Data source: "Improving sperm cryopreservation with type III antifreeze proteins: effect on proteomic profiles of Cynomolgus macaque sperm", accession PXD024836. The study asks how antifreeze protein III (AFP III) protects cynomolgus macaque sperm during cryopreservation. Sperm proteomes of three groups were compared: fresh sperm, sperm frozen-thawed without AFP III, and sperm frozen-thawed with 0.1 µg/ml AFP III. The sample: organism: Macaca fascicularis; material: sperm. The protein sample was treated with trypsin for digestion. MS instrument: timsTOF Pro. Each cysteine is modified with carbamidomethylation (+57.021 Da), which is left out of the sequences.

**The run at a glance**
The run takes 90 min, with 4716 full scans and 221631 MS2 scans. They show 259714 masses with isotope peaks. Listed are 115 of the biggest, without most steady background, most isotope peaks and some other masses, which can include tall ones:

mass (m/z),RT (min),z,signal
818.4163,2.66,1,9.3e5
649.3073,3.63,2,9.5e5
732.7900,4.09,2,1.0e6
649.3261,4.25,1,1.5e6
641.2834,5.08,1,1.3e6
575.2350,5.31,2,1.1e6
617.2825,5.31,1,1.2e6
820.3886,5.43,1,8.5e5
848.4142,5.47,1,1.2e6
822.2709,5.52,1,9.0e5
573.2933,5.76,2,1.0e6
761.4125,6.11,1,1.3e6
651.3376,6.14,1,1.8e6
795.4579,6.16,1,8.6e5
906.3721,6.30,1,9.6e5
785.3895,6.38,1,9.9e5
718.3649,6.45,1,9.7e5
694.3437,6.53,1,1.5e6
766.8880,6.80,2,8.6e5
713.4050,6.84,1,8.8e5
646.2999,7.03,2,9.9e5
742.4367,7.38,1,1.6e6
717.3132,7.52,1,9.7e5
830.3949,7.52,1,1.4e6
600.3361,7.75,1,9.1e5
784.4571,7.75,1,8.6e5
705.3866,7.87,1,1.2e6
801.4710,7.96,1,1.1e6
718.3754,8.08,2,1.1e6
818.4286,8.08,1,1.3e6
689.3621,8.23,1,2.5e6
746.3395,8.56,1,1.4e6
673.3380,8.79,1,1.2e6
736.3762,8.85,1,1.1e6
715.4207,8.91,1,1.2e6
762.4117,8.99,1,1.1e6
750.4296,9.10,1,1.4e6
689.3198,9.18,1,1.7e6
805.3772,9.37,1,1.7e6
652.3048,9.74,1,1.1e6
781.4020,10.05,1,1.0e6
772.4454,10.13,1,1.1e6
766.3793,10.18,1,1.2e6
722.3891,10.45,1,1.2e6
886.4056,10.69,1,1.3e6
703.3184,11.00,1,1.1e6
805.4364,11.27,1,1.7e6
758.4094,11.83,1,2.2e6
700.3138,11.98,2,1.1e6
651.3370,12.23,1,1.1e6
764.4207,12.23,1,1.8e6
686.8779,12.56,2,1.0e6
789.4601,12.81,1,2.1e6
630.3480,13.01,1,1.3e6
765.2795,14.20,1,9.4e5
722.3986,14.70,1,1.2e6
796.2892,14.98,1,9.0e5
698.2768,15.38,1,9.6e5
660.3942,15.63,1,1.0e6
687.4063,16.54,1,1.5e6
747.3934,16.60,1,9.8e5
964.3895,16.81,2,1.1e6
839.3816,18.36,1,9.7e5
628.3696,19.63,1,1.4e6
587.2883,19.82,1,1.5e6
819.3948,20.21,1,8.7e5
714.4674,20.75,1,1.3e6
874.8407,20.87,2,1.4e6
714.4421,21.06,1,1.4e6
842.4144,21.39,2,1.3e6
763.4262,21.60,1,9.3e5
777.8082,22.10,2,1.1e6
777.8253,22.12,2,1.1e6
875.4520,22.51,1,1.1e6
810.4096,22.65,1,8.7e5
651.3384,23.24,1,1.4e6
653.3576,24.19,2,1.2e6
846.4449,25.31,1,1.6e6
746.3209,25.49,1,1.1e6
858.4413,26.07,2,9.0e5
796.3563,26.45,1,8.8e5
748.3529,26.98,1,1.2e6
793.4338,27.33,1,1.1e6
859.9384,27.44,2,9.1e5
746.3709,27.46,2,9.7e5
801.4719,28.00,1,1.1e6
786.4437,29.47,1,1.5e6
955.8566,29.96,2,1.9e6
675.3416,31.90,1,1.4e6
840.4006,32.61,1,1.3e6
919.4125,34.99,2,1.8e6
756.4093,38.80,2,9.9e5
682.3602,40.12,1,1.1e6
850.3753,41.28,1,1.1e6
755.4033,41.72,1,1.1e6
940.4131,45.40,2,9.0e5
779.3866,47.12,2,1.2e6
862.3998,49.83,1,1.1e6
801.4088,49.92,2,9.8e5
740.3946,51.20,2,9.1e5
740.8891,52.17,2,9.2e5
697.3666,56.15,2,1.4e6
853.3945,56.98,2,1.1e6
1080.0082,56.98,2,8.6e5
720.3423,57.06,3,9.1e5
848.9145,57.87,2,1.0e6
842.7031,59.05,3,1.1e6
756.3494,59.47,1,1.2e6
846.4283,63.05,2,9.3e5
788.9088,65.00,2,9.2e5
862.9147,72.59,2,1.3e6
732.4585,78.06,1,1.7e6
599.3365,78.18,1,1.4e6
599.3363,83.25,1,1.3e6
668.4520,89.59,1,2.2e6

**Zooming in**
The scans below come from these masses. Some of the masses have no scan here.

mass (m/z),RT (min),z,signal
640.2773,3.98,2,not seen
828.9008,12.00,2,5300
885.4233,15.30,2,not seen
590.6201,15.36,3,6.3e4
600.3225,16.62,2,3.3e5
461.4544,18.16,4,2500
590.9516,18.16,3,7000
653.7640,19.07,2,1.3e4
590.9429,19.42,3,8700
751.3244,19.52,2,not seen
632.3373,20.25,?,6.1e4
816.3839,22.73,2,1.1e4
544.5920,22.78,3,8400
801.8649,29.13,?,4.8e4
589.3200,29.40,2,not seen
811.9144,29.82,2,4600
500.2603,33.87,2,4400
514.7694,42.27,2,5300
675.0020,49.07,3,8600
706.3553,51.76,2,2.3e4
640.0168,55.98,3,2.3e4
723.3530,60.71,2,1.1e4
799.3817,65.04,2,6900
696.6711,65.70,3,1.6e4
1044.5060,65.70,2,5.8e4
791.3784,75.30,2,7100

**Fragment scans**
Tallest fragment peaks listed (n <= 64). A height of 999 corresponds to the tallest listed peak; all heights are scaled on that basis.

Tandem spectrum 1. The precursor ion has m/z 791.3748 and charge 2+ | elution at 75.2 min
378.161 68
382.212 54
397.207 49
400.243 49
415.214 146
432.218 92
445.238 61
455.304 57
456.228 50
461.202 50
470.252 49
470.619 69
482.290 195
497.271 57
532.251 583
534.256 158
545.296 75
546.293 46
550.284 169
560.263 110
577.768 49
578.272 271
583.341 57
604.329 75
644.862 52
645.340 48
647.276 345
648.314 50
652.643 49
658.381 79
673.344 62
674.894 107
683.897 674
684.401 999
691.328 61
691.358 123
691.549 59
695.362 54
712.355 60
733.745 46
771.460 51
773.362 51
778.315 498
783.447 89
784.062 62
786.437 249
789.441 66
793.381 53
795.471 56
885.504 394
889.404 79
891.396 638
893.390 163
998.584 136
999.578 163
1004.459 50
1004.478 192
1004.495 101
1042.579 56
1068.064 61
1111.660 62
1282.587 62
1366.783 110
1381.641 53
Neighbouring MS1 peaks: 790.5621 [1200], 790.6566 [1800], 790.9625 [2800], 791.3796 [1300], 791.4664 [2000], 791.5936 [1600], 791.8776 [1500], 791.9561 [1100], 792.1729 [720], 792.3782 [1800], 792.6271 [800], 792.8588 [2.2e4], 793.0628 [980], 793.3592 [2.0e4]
Marked peaks:
  532.251 y4
  647.276 y5 +D
  778.315 y6 +M
  891.396 y7 +L
  1004.495 y8 +I
  1282.587 y10 +DY
  1381.641 y11 +V
  691.328 y11 2+
  415.214 b4
  578.272 b5 +Y
  691.358 b6 +I
  397.207 b4-H2O
  560.263 b5-H2O
  673.344 b6-H2O
  786.437 b7-H2O
  550.284 a5
  378.161 int VDY
Rank 1: SIVDYILMDPMER
Assignment confidence: 99%
Probably co-isolated: TIPSALLVQLIQER (2+, m/z 790.96): y3 432.218, y4 545.296, b6 583.341, y5 658.381, y7 885.504, y8 998.584

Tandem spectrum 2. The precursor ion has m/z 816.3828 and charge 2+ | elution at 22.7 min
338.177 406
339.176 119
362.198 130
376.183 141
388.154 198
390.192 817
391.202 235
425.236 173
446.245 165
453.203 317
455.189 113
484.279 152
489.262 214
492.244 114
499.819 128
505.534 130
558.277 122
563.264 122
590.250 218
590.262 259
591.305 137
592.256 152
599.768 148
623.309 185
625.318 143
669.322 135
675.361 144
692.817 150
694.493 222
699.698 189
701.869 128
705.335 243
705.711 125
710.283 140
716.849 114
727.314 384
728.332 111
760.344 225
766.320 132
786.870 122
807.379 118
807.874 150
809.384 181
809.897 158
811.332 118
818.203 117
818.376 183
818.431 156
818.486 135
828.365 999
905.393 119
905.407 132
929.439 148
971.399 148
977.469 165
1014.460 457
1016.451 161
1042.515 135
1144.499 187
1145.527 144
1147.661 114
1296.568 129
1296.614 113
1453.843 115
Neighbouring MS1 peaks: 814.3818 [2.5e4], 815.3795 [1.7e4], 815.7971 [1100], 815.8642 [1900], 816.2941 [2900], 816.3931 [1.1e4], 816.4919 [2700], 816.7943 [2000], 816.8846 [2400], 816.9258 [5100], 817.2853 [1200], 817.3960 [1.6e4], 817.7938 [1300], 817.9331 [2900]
Marked peaks:
  338.177 y2 +YR
  453.203 y3 +D
  590.262 y4 +H
  727.314 y5 +H
  828.365 y6 +T
  1014.460 y8 +SV
  390.192 b3 +LFE
  489.262 b4 +V
  705.335 b6 +ES
  1042.515 b9 +VTH
  710.283 y5-NH3
  811.332 y6-NH3
  362.198 a3
  807.379 parent-H2O 2+
  807.874 parent-NH3 2+
  376.183 int FEV
Rank 1: LFEVESVTHHDYR
Assignment confidence: 99%

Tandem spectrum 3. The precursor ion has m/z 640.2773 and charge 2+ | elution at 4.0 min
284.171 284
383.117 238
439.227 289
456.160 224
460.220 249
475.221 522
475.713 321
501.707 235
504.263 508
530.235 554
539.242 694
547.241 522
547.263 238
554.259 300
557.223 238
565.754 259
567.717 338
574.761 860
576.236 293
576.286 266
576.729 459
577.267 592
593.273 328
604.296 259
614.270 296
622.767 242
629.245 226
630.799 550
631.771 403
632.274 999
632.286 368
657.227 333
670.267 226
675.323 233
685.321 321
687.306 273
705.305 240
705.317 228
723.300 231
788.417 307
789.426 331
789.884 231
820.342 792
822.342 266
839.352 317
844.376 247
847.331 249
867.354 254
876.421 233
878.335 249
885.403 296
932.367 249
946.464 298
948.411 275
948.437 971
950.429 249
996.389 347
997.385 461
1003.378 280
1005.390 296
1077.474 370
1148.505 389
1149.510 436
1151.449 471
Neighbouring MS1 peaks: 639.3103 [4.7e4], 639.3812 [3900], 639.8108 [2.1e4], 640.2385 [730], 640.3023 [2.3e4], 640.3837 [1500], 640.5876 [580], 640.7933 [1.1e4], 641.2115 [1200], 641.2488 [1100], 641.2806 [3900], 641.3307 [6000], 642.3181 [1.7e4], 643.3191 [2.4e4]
Marked peaks:
  284.171 y2 +HK
  705.317 y5 +EYE
  820.342 y6 +D
  948.437 y7 +K
  1077.474 y8 +E
  539.242 y8 2+
  1148.505 y9 +A
  574.761 y9 2+
  460.220 b4
  867.354 b7 +DEY
  996.389 b8 +E
  687.306 y5-H2O
  530.235 y8-H2O 2+
  565.754 y9-H2O 2+
  839.352 a7
  631.771 parent-NH3 2+
  1149.510 y9 isotope
Rank 1: MAEKDEYEHK
Assignment confidence: 99%

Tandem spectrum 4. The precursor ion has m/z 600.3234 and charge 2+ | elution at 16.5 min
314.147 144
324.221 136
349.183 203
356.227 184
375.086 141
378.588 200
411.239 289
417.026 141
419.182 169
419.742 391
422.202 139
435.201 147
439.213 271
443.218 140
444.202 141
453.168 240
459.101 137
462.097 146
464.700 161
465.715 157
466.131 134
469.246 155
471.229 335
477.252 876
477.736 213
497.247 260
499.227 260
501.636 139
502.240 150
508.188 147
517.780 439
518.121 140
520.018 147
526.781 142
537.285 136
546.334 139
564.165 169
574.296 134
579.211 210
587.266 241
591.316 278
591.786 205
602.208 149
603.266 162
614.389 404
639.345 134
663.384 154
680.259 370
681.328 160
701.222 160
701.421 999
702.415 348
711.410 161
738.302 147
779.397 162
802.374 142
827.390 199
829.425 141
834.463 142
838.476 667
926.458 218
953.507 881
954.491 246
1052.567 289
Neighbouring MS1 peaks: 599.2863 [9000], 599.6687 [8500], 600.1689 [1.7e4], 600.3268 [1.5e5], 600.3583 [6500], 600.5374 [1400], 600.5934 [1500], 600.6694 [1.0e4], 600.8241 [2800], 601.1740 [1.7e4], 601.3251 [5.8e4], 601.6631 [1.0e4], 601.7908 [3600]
Marked peaks:
  614.389 y5
  701.421 y6 +S
  838.476 y7 +H
  419.742 y7 2+
  953.507 y8 +D
  477.252 y8 2+
  1052.567 y9 +V
  499.227 b4
  827.390 b7 +SLQ
  926.458 b8 +V
  356.227 y3-NH3
  517.780 y9-H2O 2+
  681.328 b6-H2O
  471.229 a4
  591.316 parent-H2O 2+
Rank 1: FVDHSLQVVR
Assignment confidence: 99%

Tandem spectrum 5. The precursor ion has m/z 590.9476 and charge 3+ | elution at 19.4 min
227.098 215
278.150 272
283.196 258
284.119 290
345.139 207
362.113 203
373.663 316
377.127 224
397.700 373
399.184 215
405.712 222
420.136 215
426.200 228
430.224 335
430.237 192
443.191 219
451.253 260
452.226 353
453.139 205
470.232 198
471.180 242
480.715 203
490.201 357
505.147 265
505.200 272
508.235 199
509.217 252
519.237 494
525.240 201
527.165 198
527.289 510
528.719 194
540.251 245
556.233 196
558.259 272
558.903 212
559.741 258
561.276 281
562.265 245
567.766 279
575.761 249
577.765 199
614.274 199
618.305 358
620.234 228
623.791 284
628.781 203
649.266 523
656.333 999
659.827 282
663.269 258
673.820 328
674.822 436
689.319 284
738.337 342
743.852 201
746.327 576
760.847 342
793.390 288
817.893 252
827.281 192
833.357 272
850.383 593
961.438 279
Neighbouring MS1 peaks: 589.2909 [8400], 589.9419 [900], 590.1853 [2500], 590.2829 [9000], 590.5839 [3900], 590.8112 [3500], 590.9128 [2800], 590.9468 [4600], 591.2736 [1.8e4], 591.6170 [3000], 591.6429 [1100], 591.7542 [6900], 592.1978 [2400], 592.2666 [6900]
Marked peaks:
  278.150 y2 +MK
  508.235 y4 +TE
  850.383 y7 +NN[Deamidated]L
  558.259 y9 2+ +HQ
  760.847 y12 2+ +LYE
  527.289 b4
  656.333 b5 +E
  793.390 b6 +H
  575.761 b9 2+ +QNN[Deamidated]
  833.357 y7-NH3
  452.226 b7-H2O 2+
  623.791 b10-NH3 2+
  673.820 b11-H2O 2+
  738.337 b12-H2O 2+
Rank 1: HLLYEHQNN[Deamidated]LTEMK
Assignment confidence: 65%
Also possible: HLLYEHQN[Deamidated]NLTEMK [30%]
The doubt is over which residue is modified.

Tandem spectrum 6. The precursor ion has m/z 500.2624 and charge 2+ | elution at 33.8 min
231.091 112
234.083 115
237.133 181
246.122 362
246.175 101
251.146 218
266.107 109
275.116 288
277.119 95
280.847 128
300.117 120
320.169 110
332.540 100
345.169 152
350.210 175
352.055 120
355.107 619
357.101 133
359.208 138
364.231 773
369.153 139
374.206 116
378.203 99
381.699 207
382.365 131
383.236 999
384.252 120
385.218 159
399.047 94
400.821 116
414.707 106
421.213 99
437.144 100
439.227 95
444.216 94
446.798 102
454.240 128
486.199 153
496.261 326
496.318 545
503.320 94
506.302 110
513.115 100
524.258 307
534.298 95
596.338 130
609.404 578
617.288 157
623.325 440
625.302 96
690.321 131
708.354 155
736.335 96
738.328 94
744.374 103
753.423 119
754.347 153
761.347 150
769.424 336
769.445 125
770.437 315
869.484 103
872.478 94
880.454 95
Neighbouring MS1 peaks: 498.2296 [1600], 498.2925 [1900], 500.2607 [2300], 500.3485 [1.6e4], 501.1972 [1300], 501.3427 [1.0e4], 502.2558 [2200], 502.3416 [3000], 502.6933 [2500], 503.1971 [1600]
Marked peaks:
  246.175 y2 +VK
  383.236 y3 +H
  496.318 y4 +L
  609.404 y5 +L
  769.424 y6 +C
  385.218 y6 2+
  231.091 b2 +ET
  617.288 b5 +CLL
  754.347 b6 +H
  486.199 b4-H2O
  736.335 b6-H2O
  364.231 int LLH
  524.258 int CLLH
Rank 1: ETCLLHVK
Assignment confidence: 99%

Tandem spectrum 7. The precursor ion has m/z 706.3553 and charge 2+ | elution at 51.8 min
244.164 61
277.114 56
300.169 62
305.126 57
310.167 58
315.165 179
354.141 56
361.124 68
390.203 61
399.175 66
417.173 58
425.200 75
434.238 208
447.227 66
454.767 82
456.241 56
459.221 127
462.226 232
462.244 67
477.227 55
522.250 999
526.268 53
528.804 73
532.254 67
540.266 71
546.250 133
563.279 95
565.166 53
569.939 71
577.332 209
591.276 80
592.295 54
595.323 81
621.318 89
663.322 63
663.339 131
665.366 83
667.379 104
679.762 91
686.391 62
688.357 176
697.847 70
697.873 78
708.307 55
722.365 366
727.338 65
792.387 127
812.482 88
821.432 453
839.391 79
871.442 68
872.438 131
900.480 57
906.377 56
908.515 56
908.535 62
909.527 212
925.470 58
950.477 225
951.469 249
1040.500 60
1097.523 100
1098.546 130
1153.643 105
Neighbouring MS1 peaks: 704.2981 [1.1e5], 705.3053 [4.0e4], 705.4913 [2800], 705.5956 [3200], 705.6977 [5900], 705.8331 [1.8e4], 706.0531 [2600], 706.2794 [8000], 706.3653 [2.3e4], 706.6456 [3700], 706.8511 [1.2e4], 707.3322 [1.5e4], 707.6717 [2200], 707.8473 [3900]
Marked peaks:
  425.200 y3 +DYK
  522.250 y4 +P
  621.318 y5 +V
  722.365 y6 +T
  821.432 y7 +V
  950.477 y8 +E
  315.165 b4
  462.226 b5 +F
  591.276 b6 +E
  540.266 y9-H2O 2+
  872.438 b9-H2O
  434.238 a5
  563.279 a6
  697.847 parent-NH3 2+
  477.227 int FEVT
Rank 1: SGGLFEVTVPDYK
Assignment confidence: 99%

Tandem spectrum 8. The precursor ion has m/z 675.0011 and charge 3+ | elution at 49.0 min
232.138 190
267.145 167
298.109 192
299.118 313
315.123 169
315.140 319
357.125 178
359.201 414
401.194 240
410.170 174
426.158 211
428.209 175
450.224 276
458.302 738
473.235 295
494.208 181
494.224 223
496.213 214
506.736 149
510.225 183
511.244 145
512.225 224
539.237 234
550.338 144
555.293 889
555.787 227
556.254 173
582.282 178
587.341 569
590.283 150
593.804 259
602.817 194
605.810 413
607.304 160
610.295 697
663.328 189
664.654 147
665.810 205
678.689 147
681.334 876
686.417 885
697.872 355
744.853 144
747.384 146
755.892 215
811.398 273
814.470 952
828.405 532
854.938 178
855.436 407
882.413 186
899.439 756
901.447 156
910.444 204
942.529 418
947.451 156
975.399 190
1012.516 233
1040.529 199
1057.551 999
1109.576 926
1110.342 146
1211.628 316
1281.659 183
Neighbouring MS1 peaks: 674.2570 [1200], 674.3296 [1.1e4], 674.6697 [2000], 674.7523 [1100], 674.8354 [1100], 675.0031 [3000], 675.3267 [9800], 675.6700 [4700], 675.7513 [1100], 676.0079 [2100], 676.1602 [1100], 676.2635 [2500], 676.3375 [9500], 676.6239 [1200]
Marked peaks:
  359.201 y3 +PSR
  473.235 y4 +N
  610.295 y5 +H
  681.334 y6 +A
  828.405 y7 +F
  899.439 y8 +A
  450.224 y8 2+
  1012.516 y9 +L
  1109.576 y10 +P
  555.293 y10 2+
  605.810 y11 2+ +T
  1281.659 y12 +A
  697.872 y13 2+ +L
  854.938 y16 2+ +AQD
  315.140 b2 +WQ
  663.328 y6-H2O
  882.413 y8-NH3
  910.444 y17-NH3 2+
  428.209 int AQDL
Rank 1: WQAQDLATPLAFAHNPSR
Assignment confidence: 99%

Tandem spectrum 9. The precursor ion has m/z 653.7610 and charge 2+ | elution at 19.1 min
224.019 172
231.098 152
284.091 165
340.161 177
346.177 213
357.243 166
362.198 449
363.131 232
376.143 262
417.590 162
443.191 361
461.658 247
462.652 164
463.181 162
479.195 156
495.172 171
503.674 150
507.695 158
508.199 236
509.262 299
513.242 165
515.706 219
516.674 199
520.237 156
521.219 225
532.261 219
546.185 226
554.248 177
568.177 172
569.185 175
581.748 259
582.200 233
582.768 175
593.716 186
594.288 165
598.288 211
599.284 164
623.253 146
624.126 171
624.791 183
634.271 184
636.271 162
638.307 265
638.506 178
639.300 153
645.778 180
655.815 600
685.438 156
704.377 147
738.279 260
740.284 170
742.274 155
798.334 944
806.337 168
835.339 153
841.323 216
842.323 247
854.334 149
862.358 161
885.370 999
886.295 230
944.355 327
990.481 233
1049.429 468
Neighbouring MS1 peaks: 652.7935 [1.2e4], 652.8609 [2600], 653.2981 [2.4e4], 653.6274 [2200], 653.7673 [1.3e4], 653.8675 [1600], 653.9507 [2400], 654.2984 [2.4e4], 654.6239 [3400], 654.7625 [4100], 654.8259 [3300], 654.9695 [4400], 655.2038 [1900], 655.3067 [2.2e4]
Marked peaks:
  362.198 y4
  509.262 y5 +F
  638.307 y6 +E
  798.334 y7 +C
  885.370 y8 +S
  443.191 y8 2+
  515.706 y9-H2O 2+
  231.098 a2
Rank 1: EEYSCEFGSAK
Assignment confidence: 99%

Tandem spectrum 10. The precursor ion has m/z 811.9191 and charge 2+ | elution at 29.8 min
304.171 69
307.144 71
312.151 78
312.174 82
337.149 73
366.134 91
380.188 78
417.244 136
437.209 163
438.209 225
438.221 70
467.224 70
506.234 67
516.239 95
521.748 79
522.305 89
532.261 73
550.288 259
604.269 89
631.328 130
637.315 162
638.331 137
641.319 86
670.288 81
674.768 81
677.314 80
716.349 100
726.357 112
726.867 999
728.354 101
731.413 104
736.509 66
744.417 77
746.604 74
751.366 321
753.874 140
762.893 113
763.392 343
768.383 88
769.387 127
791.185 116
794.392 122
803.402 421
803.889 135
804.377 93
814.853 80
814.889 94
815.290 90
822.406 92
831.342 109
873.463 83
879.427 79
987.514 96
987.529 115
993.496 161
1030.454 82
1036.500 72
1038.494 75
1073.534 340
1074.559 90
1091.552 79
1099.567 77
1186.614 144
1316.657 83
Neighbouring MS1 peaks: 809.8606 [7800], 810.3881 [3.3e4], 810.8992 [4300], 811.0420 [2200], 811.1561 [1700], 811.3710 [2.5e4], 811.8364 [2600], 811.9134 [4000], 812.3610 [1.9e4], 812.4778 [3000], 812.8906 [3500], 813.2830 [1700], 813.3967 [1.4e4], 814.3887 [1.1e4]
Marked peaks:
  417.244 y3 +LER
  532.261 y4 +D
  631.328 y5 +V
  744.417 y6 +L
  1073.534 y9 +SNQ
  1186.614 y10 +L
  726.867 y12 2+ +HE
  437.209 b4
  550.288 b5 +L
  637.315 b6 +S
  751.366 b7 +N
  879.427 b8 +Q
  753.874 y13-NH3 2+
  1074.559 b10-NH3
  716.349 b13-NH3 2+
  803.402 parent-NH3 2+
  380.188 int HEL
  467.224 int HELS
Rank 1: VAHELSNQLVDLER
Assignment confidence: 90%

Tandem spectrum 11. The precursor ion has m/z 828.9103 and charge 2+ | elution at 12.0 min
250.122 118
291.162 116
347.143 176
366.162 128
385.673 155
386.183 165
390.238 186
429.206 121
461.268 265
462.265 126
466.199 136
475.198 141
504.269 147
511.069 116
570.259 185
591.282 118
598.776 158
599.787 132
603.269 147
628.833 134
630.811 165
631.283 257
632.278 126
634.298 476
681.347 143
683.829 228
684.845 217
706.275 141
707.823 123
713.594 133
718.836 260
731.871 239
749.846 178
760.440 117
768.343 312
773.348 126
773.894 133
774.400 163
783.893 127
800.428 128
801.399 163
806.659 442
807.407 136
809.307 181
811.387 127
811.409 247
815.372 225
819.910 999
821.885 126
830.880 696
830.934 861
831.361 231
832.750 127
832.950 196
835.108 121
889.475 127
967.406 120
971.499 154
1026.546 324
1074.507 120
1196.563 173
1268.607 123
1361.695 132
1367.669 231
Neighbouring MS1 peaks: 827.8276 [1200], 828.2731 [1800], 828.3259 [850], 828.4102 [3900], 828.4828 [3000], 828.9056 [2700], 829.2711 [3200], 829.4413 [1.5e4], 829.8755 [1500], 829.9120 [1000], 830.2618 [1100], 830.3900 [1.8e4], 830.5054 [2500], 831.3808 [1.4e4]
Marked peaks:
  291.162 y3 +SGK
  390.238 y4 +V
  461.268 y5 +A
  760.440 y8 +SIV
  889.475 y9 +E
  1026.546 y10 +H
  1361.695 y13 +STF
  681.347 y13 2+
  731.871 y14 2+ +T
  631.283 b6
  768.343 b7 +H
  1196.563 b11
  598.776 b11 2+
  634.298 b12 2+ +A
  683.829 b13 2+ +V
  628.833 y12-H2O 2+
  466.199 b5-H2O
  819.910 parent-H2O 2+
Rank 1: GHTSTFHESIVAVSGK
Assignment confidence: 90%

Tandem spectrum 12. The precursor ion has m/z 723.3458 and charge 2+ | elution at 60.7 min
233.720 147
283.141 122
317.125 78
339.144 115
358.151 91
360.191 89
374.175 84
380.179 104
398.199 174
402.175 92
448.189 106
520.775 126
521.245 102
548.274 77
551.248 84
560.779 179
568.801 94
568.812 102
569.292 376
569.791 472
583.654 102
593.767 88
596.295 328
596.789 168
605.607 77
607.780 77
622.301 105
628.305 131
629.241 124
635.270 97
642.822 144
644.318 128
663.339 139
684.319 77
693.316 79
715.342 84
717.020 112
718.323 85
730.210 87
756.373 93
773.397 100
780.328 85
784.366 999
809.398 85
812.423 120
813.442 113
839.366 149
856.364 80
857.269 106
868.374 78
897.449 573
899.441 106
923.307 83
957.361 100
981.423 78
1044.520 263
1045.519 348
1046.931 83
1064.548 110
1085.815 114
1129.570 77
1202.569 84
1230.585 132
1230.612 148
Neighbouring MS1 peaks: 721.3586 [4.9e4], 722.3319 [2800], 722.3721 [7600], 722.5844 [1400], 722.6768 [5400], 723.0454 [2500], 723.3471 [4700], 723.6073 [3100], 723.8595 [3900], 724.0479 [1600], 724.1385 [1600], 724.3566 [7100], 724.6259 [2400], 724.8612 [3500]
Marked peaks:
  360.191 y3 +GQR
  784.366 y6 +YNF
  897.449 y7 +L
  1044.520 y8 +F
  1230.612 y9 +W
  402.175 b3 +NTW
  644.318 b5-H2O
  374.175 a3
Rank 1: NTWFLYNFGQR
Assignment confidence: 90%

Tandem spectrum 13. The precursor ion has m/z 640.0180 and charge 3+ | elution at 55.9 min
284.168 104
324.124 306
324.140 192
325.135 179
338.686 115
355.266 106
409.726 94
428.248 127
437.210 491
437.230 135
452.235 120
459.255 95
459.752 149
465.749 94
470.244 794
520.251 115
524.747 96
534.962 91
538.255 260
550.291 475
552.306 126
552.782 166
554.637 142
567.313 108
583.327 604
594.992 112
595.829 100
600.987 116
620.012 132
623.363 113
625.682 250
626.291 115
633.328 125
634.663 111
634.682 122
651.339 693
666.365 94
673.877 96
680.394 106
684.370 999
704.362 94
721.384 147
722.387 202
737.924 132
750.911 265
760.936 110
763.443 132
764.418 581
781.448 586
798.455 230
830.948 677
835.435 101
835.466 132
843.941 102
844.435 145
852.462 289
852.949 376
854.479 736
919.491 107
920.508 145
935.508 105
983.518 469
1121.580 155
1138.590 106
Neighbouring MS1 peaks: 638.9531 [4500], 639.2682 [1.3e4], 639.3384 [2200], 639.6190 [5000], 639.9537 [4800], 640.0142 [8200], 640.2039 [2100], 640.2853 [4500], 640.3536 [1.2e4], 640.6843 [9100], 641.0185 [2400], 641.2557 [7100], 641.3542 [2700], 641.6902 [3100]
Marked peaks:
  284.168 y2 +HK
  470.244 y3 +W
  583.327 y4 +L
  684.370 y5 +T
  854.479 y7 +GL
  983.518 y8 +E
  852.462 y14 2+
  538.255 b5
  651.339 b6 +I
  764.418 b7 +I
  935.508 b8 +K[Carbamyl]
  1121.580 b10 +EG
  452.235 y3-H2O
  666.365 y5-H2O
  750.911 y12-NH3 2+
  843.941 y14-NH3 2+
  520.251 b5-H2O
  633.328 b6-H2O
  459.255 b8-H2O 2+
  459.752 b8-NH3 2+
  552.782 b10-NH3 2+
  324.124 int GEH
  324.140 int WH
  437.210 int LGEH
  844.435 y14-NH3 2+ isotope
Rank 1: TLGEHIIK[Carbamyl]EGLTLWHK
Assignment confidence: 90%

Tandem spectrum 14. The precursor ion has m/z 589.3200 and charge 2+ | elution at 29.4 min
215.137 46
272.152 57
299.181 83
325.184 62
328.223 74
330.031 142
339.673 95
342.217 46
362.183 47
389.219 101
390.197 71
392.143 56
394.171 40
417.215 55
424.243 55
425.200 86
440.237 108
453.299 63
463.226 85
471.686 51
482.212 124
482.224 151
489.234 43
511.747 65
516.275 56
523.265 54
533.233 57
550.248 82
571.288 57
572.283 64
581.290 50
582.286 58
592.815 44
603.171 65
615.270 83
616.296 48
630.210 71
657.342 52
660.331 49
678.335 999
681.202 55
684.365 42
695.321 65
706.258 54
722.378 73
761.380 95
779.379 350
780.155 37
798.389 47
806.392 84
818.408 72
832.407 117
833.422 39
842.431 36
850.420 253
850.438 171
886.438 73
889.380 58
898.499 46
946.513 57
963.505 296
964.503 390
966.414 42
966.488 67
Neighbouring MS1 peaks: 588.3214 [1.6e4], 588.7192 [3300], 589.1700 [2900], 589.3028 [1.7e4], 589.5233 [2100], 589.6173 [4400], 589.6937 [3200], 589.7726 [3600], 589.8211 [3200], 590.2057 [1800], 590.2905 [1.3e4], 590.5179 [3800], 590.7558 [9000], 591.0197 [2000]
Marked peaks:
  425.200 y3 +YDK
  482.224 y4 +G
  581.290 y5 +V
  678.335 y6 +P
  339.673 y6 2+
  779.379 y7 +T
  390.197 y7 2+
  850.438 y8 +A
  963.505 y9 +I
  215.137 b2 +TL
  328.223 b3 +I
  660.331 y6-H2O
  761.380 y7-H2O
  832.407 y8-H2O
  898.499 b9-H2O
Rank 1: TLIATPVGYDK
Assignment confidence: 99%

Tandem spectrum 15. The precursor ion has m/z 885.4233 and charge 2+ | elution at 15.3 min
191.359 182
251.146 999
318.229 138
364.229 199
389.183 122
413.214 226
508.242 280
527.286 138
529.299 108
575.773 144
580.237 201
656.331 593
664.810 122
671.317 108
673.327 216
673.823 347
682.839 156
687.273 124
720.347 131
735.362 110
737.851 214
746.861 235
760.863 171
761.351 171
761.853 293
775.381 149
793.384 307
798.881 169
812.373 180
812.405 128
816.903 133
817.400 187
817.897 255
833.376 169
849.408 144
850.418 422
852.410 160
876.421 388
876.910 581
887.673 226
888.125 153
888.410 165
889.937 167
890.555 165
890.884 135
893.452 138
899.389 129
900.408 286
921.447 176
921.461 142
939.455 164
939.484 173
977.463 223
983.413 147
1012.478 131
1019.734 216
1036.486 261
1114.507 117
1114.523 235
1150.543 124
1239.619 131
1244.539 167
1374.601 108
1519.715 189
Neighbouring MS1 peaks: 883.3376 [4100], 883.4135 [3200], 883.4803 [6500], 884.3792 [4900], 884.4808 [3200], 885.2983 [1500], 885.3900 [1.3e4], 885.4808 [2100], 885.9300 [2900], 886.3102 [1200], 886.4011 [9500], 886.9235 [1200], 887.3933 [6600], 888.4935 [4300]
Marked peaks:
  508.242 y4
  735.362 y6 +NL
  849.408 y7 +N
  977.463 y8 +Q
  1114.523 y9 +H
  1519.715 y12 +LYE
  816.903 y13 2+ +L
  251.146 b2 +HL
  364.229 b3 +L
  527.286 b4 +Y
  656.331 b5 +E
  793.384 b6 +H
  921.461 b7 +Q
  746.861 b12 2+
  812.373 b13 2+ +M
  389.183 y3-H2O
  775.381 b6-H2O
  673.327 b11-H2O 2+
  673.823 b11-NH3 2+
  737.851 b12-H2O 2+
  893.452 a7
  876.421 parent-H2O 2+
  876.910 parent-NH3 2+
  817.400 y13 2+ isotope
  817.897 y13 2+ 2nd isotope
Rank 1: HLLYEHQNNLTEMK
Assignment confidence: 99%

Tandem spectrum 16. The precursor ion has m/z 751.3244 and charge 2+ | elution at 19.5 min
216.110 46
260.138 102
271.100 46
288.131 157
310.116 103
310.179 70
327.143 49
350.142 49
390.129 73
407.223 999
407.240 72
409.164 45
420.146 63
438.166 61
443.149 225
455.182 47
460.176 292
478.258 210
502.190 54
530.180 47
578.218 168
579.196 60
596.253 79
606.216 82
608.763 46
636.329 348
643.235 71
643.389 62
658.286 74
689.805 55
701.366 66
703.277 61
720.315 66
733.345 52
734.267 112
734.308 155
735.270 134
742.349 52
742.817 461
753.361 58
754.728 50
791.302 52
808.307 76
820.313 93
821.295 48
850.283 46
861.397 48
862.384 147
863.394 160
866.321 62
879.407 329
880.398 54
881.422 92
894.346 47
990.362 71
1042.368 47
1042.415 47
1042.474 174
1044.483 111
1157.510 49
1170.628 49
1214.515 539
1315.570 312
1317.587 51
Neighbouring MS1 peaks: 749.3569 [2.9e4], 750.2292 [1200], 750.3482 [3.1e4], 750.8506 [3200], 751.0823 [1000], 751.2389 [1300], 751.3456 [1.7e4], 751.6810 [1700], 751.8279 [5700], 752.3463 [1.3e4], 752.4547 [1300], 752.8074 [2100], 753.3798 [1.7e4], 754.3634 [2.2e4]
Marked peaks:
  310.179 y2 +YK
  407.223 y3 +P
  478.258 y4 +A
  636.329 y6 +GT
  879.407 y8 +QD
  1042.474 y9 +Y
  1157.510 y10 +D
  1214.515 y11 +G
  1315.570 y12 +T
  658.286 y12 2+
  288.131 b2 +WT
  460.176 b4 +GD
  866.321 b7 +YQD
  733.345 y7-H2O
  861.397 y8-H2O
  862.384 y8-NH3
  327.143 b3-H2O
  734.267 b6-NH3
  260.138 a2
  742.817 parent-NH3 2+
  863.394 y8-NH3 isotope
Rank 1: WTGDYQDGTAPYK
Assignment confidence: 99%

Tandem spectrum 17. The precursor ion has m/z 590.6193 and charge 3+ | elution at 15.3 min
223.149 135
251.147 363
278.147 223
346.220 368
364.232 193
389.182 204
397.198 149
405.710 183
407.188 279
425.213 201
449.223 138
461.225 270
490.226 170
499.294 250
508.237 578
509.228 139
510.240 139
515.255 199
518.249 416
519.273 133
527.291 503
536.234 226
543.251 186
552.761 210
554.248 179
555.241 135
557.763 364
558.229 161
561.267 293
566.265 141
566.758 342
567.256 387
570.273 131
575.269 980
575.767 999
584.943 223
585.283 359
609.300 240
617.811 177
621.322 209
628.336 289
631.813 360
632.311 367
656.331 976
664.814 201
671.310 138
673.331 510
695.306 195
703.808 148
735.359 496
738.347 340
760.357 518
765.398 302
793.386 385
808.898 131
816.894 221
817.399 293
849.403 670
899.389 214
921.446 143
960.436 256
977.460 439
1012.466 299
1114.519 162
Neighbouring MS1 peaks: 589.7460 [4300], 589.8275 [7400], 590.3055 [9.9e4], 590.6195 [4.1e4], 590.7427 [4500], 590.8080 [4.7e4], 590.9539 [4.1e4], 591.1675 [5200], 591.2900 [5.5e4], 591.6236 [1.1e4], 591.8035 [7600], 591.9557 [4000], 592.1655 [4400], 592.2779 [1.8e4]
The same neutral mass as scan 15, at another charge and at about the same time. The peaks in common include that scan's b6, b7, y4, y6, y7, y8, y9 and y13 2+.
Marked peaks:
  278.147 y2 +MK
  407.188 y3 +E
  508.237 y4 +T
  621.322 y5 +L
  735.359 y6 +N
  849.403 y7 +N
  425.213 y7 2+
  977.460 y8 +Q
  1114.519 y9 +H
  557.763 y9 2+
  703.808 y11 2+ +YE
  760.357 y12 2+ +L
  816.894 y13 2+ +L
  251.147 b2 +HL
  364.232 b3 +L
  527.291 b4 +Y
  656.331 b5 +E
  793.386 b6 +H
  397.198 b6 2+
  921.446 b7 +Q
  461.225 b7 2+
  518.249 b8 2+ +N
  575.269 b9 2+ +N
  631.813 b10 2+ +L
  389.182 y3-H2O
  490.226 y4-H2O
  960.436 y8-NH3
  695.306 y11-NH3 2+
  346.220 b3-H2O
  566.265 b9-H2O 2+
  566.758 b9-NH3 2+
  673.331 b11-H2O 2+
  738.347 b12-NH3 2+
  223.149 a2
  499.294 a4
  628.336 a5
  765.398 a6
  584.943 parent-NH3 3+
  519.273 int LLYE
  543.251 int LYEH
  567.256 b9-NH3 2+ isotope
  575.767 b9 2+ isotope
  585.283 parent-NH3 3+ isotope
  632.311 b10 2+ isotope
  817.399 y13 2+ isotope
Rank 1: HLLYEHQNNLTEMK
Assignment confidence: 99%

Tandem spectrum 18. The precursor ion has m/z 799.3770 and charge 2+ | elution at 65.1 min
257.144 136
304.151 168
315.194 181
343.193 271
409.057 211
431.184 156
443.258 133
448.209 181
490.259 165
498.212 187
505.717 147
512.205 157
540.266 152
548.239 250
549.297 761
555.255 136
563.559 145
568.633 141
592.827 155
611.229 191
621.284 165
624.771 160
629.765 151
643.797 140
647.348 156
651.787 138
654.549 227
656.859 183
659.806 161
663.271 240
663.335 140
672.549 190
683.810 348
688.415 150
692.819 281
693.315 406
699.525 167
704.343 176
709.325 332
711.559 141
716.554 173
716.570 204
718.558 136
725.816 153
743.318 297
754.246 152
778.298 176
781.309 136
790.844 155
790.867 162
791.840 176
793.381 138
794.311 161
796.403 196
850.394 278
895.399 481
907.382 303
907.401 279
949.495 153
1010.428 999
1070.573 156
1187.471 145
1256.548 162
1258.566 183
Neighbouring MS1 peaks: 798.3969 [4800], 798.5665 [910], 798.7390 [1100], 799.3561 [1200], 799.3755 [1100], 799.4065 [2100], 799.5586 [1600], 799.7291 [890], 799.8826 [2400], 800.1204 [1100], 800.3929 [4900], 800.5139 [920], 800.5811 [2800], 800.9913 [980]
Compared with scan 1, this peptide measures about 16.00 Da heavier. Shifted by that mass: that scan's y5 to 663.271, y6 to 794.311, y7 to 907.401.
Marked peaks:
  548.239 y4
  663.271 y5 +D
  794.311 y6 +M
  907.401 y7 +L
  790.867 parent-NH3 2+
Rank 1: SIVDYILMDPM[Oxidation]ER
Assignment confidence: 90%

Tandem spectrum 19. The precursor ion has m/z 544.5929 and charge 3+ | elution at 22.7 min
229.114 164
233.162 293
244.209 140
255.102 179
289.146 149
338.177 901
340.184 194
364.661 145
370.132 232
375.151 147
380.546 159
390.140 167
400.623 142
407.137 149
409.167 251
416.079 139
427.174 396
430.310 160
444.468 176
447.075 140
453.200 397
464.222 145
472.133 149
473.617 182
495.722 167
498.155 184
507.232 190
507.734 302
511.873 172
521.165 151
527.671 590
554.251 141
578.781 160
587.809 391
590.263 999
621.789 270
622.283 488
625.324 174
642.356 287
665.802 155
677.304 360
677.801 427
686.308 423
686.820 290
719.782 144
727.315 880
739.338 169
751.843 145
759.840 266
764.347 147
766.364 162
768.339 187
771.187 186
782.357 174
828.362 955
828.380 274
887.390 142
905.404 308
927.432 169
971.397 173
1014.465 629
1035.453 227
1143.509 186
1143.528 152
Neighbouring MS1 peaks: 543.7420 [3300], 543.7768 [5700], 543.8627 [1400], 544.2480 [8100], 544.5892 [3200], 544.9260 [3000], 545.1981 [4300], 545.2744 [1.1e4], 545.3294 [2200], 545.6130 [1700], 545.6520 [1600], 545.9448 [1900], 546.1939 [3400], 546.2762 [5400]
Same neutral mass as scan 2, in a different charge state and at about the same time. Recurring here: scan 2's y2, y3, y4, y5, y6 and y8.
Marked peaks:
  338.177 y2 +YR
  453.200 y3 +D
  590.263 y4 +H
  727.315 y5 +H
  828.380 y6 +T
  927.432 y7 +V
  464.222 y7 2+
  1014.465 y8 +S
  507.734 y8 2+
  1143.509 y9 +E
  621.789 y10 2+ +V
  686.308 y11 2+ +E
  759.840 y12 2+ +F
  677.304 y11-H2O 2+
  677.801 y11-NH3 2+
  233.162 a2
  229.114 int EV
Rank 1: LFEVESVTHHDYR
Assignment confidence: 99%

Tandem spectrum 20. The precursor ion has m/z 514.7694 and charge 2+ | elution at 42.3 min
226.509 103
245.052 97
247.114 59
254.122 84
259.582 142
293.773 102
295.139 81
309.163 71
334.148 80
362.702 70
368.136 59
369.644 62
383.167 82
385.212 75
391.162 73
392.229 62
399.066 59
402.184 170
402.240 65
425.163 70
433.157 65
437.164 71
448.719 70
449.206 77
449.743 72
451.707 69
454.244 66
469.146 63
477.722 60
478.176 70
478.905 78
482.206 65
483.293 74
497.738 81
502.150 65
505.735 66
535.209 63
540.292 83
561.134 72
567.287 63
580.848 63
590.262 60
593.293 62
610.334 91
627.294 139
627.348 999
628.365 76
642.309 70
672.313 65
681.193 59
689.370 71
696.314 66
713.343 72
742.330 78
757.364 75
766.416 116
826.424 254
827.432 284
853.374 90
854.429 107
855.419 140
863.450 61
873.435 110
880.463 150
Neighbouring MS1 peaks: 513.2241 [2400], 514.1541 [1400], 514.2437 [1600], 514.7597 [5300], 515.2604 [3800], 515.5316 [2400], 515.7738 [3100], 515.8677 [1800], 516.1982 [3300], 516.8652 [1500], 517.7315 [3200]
Marked peaks:
  402.240 y3 +NLR
  627.348 y5 +PQ
  392.229 y6 2+ +R
  402.184 b3 +MNR
  627.294 b5 +PQ
  854.429 b7 +NL
  385.212 y3-NH3
  766.416 y6-NH3
  880.463 y7-NH3
  482.206 b4-NH3
  826.424 a7
Rank 1: MNRPQNLR
Assignment confidence: 90%

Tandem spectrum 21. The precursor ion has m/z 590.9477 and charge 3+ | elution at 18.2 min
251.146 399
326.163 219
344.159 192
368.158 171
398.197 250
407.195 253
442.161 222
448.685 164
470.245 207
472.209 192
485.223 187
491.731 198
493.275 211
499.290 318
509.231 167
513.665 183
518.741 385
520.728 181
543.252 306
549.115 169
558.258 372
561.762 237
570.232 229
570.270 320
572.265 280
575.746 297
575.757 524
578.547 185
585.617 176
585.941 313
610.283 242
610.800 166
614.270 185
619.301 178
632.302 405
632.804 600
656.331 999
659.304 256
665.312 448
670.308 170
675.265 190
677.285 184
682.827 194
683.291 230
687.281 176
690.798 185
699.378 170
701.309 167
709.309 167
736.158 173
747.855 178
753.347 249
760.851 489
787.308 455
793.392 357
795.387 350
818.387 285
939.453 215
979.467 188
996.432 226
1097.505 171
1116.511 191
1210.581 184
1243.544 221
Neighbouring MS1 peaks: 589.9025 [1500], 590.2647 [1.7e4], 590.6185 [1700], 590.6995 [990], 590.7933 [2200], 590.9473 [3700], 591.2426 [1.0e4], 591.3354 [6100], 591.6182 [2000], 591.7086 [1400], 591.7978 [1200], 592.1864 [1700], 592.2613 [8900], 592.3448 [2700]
Compared with scan 17, this peptide measures about 0.99 Da heavier. Recurring here: that scan's b2, b5, b6 and y3. Shifted by that mass, divided by the ion's charge: that scan's b8 2+ to 518.741, b9 2+ to 575.757, b10 2+ to 632.302, y9 2+ to 558.258, y12 2+ to 760.851.
Marked peaks:
  407.195 y3 +EMK
  558.258 y9 2+
  760.851 y12 2+ +LYE
  251.146 b2 +HL
  656.331 b5 +LYE
  793.392 b6 +H
  518.741 b8 2+ +QN[Deamidated]
  575.757 b9 2+ +N
  632.302 b10 2+ +L
  682.827 b11 2+ +T
  1097.505 y9-H2O
  614.270 y10-NH3 2+
  543.252 int LYEH
  632.804 b10 2+ isotope
Rank 1: HLLYEHQN[Deamidated]NLTEMK
Assignment confidence: 70%
Also possible: HLLYEHQ[Deamidated]NNLTEMK [25%]; HLLYEHQNN[Deamidated]LTEMK [5%]
The doubt is over which residue is modified.

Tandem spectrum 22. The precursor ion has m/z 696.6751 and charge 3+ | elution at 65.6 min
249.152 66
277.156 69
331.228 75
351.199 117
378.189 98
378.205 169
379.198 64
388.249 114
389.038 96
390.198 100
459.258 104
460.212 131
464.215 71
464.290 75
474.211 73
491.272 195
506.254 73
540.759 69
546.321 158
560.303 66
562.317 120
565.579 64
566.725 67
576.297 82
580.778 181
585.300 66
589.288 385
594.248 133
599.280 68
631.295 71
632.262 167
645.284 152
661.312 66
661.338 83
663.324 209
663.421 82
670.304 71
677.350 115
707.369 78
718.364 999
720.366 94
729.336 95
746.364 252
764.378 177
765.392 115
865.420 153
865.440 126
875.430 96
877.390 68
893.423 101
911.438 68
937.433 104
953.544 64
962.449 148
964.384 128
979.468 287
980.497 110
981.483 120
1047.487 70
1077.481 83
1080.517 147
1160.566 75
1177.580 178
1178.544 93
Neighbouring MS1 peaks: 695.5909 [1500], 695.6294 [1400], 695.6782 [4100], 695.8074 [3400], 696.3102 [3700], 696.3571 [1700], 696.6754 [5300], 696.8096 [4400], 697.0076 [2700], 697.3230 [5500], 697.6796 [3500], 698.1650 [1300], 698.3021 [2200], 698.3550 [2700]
Marked peaks:
  331.228 y3 +ALK
  388.249 y4 +G
  546.321 y6 +SA
  661.338 y7 +D
  718.364 y8 +G
  865.440 y9 +F
  979.468 y10 +N
  1080.517 y11 +T
  540.759 y11 2+
  1177.580 y12 +P
  589.288 y12 2+
  937.433 y18 2+
  378.205 b3 +TLY
  491.272 b4 +L
  562.317 b5 +A
  677.350 b6 +D
  764.378 b7 +S
  911.438 b8 +F
  962.449 y10-NH3
  1160.566 y12-NH3
  580.778 y12-NH3 2+
  746.364 b7-H2O
  893.423 b8-H2O
  460.212 int FPTN
  632.262 int PTNFGD
Rank 1: TLYLADSFPTNFGDSAGALK
Assignment confidence: 99%

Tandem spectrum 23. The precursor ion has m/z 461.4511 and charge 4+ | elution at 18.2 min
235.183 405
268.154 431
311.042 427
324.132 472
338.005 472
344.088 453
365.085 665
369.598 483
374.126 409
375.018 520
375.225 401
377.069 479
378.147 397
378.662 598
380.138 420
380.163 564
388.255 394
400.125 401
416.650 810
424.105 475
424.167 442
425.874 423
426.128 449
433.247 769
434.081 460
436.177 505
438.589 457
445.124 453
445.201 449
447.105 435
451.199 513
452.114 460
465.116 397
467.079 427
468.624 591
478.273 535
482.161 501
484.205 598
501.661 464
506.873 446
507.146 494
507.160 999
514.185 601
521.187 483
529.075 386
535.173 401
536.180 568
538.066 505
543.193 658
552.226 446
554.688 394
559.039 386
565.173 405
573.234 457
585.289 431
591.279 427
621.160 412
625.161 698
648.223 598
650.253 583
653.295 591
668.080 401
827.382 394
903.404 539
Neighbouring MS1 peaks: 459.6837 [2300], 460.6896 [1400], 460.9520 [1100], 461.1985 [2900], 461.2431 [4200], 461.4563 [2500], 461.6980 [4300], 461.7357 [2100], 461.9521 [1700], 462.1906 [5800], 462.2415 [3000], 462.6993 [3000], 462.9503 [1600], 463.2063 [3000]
Marked peaks: none made
Rank 1: no peptide assigned

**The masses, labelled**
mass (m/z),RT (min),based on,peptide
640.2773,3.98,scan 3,MAEKDEYEHK
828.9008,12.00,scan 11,GHTSTFHESIVAVSGK
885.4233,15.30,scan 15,HLLYEHQNNLTEMK
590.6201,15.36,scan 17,HLLYEHQNNLTEMK
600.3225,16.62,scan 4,FVDHSLQVVR
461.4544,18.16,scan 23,not assigned
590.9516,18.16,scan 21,HLLYEHQN[Deamidated]NLTEMK (site uncertain)
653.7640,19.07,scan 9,EEYSCEFGSAK
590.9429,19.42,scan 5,HLLYEHQNN[Deamidated]LTEMK (site uncertain)
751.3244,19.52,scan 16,WTGDYQDGTAPYK
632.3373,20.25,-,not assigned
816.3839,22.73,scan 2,LFEVESVTHHDYR
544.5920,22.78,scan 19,LFEVESVTHHDYR
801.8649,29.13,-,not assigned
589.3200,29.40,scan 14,TLIATPVGYDK
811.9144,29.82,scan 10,VAHELSNQLVDLER
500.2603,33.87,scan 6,ETCLLHVK
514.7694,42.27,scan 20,MNRPQNLR
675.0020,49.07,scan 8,WQAQDLATPLAFAHNPSR
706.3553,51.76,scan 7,SGGLFEVTVPDYK
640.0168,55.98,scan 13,TLGEHIIK[Carbamyl]EGLTLWHK
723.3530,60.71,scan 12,NTWFLYNFGQR
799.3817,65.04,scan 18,SIVDYILMDPM[Oxidation]ER
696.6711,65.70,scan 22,TLYLADSFPTNFGDSAGALK
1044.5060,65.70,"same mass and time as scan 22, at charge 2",TLYLADSFPTNFGDSAGALK
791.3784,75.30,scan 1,SIVDYILMDPMER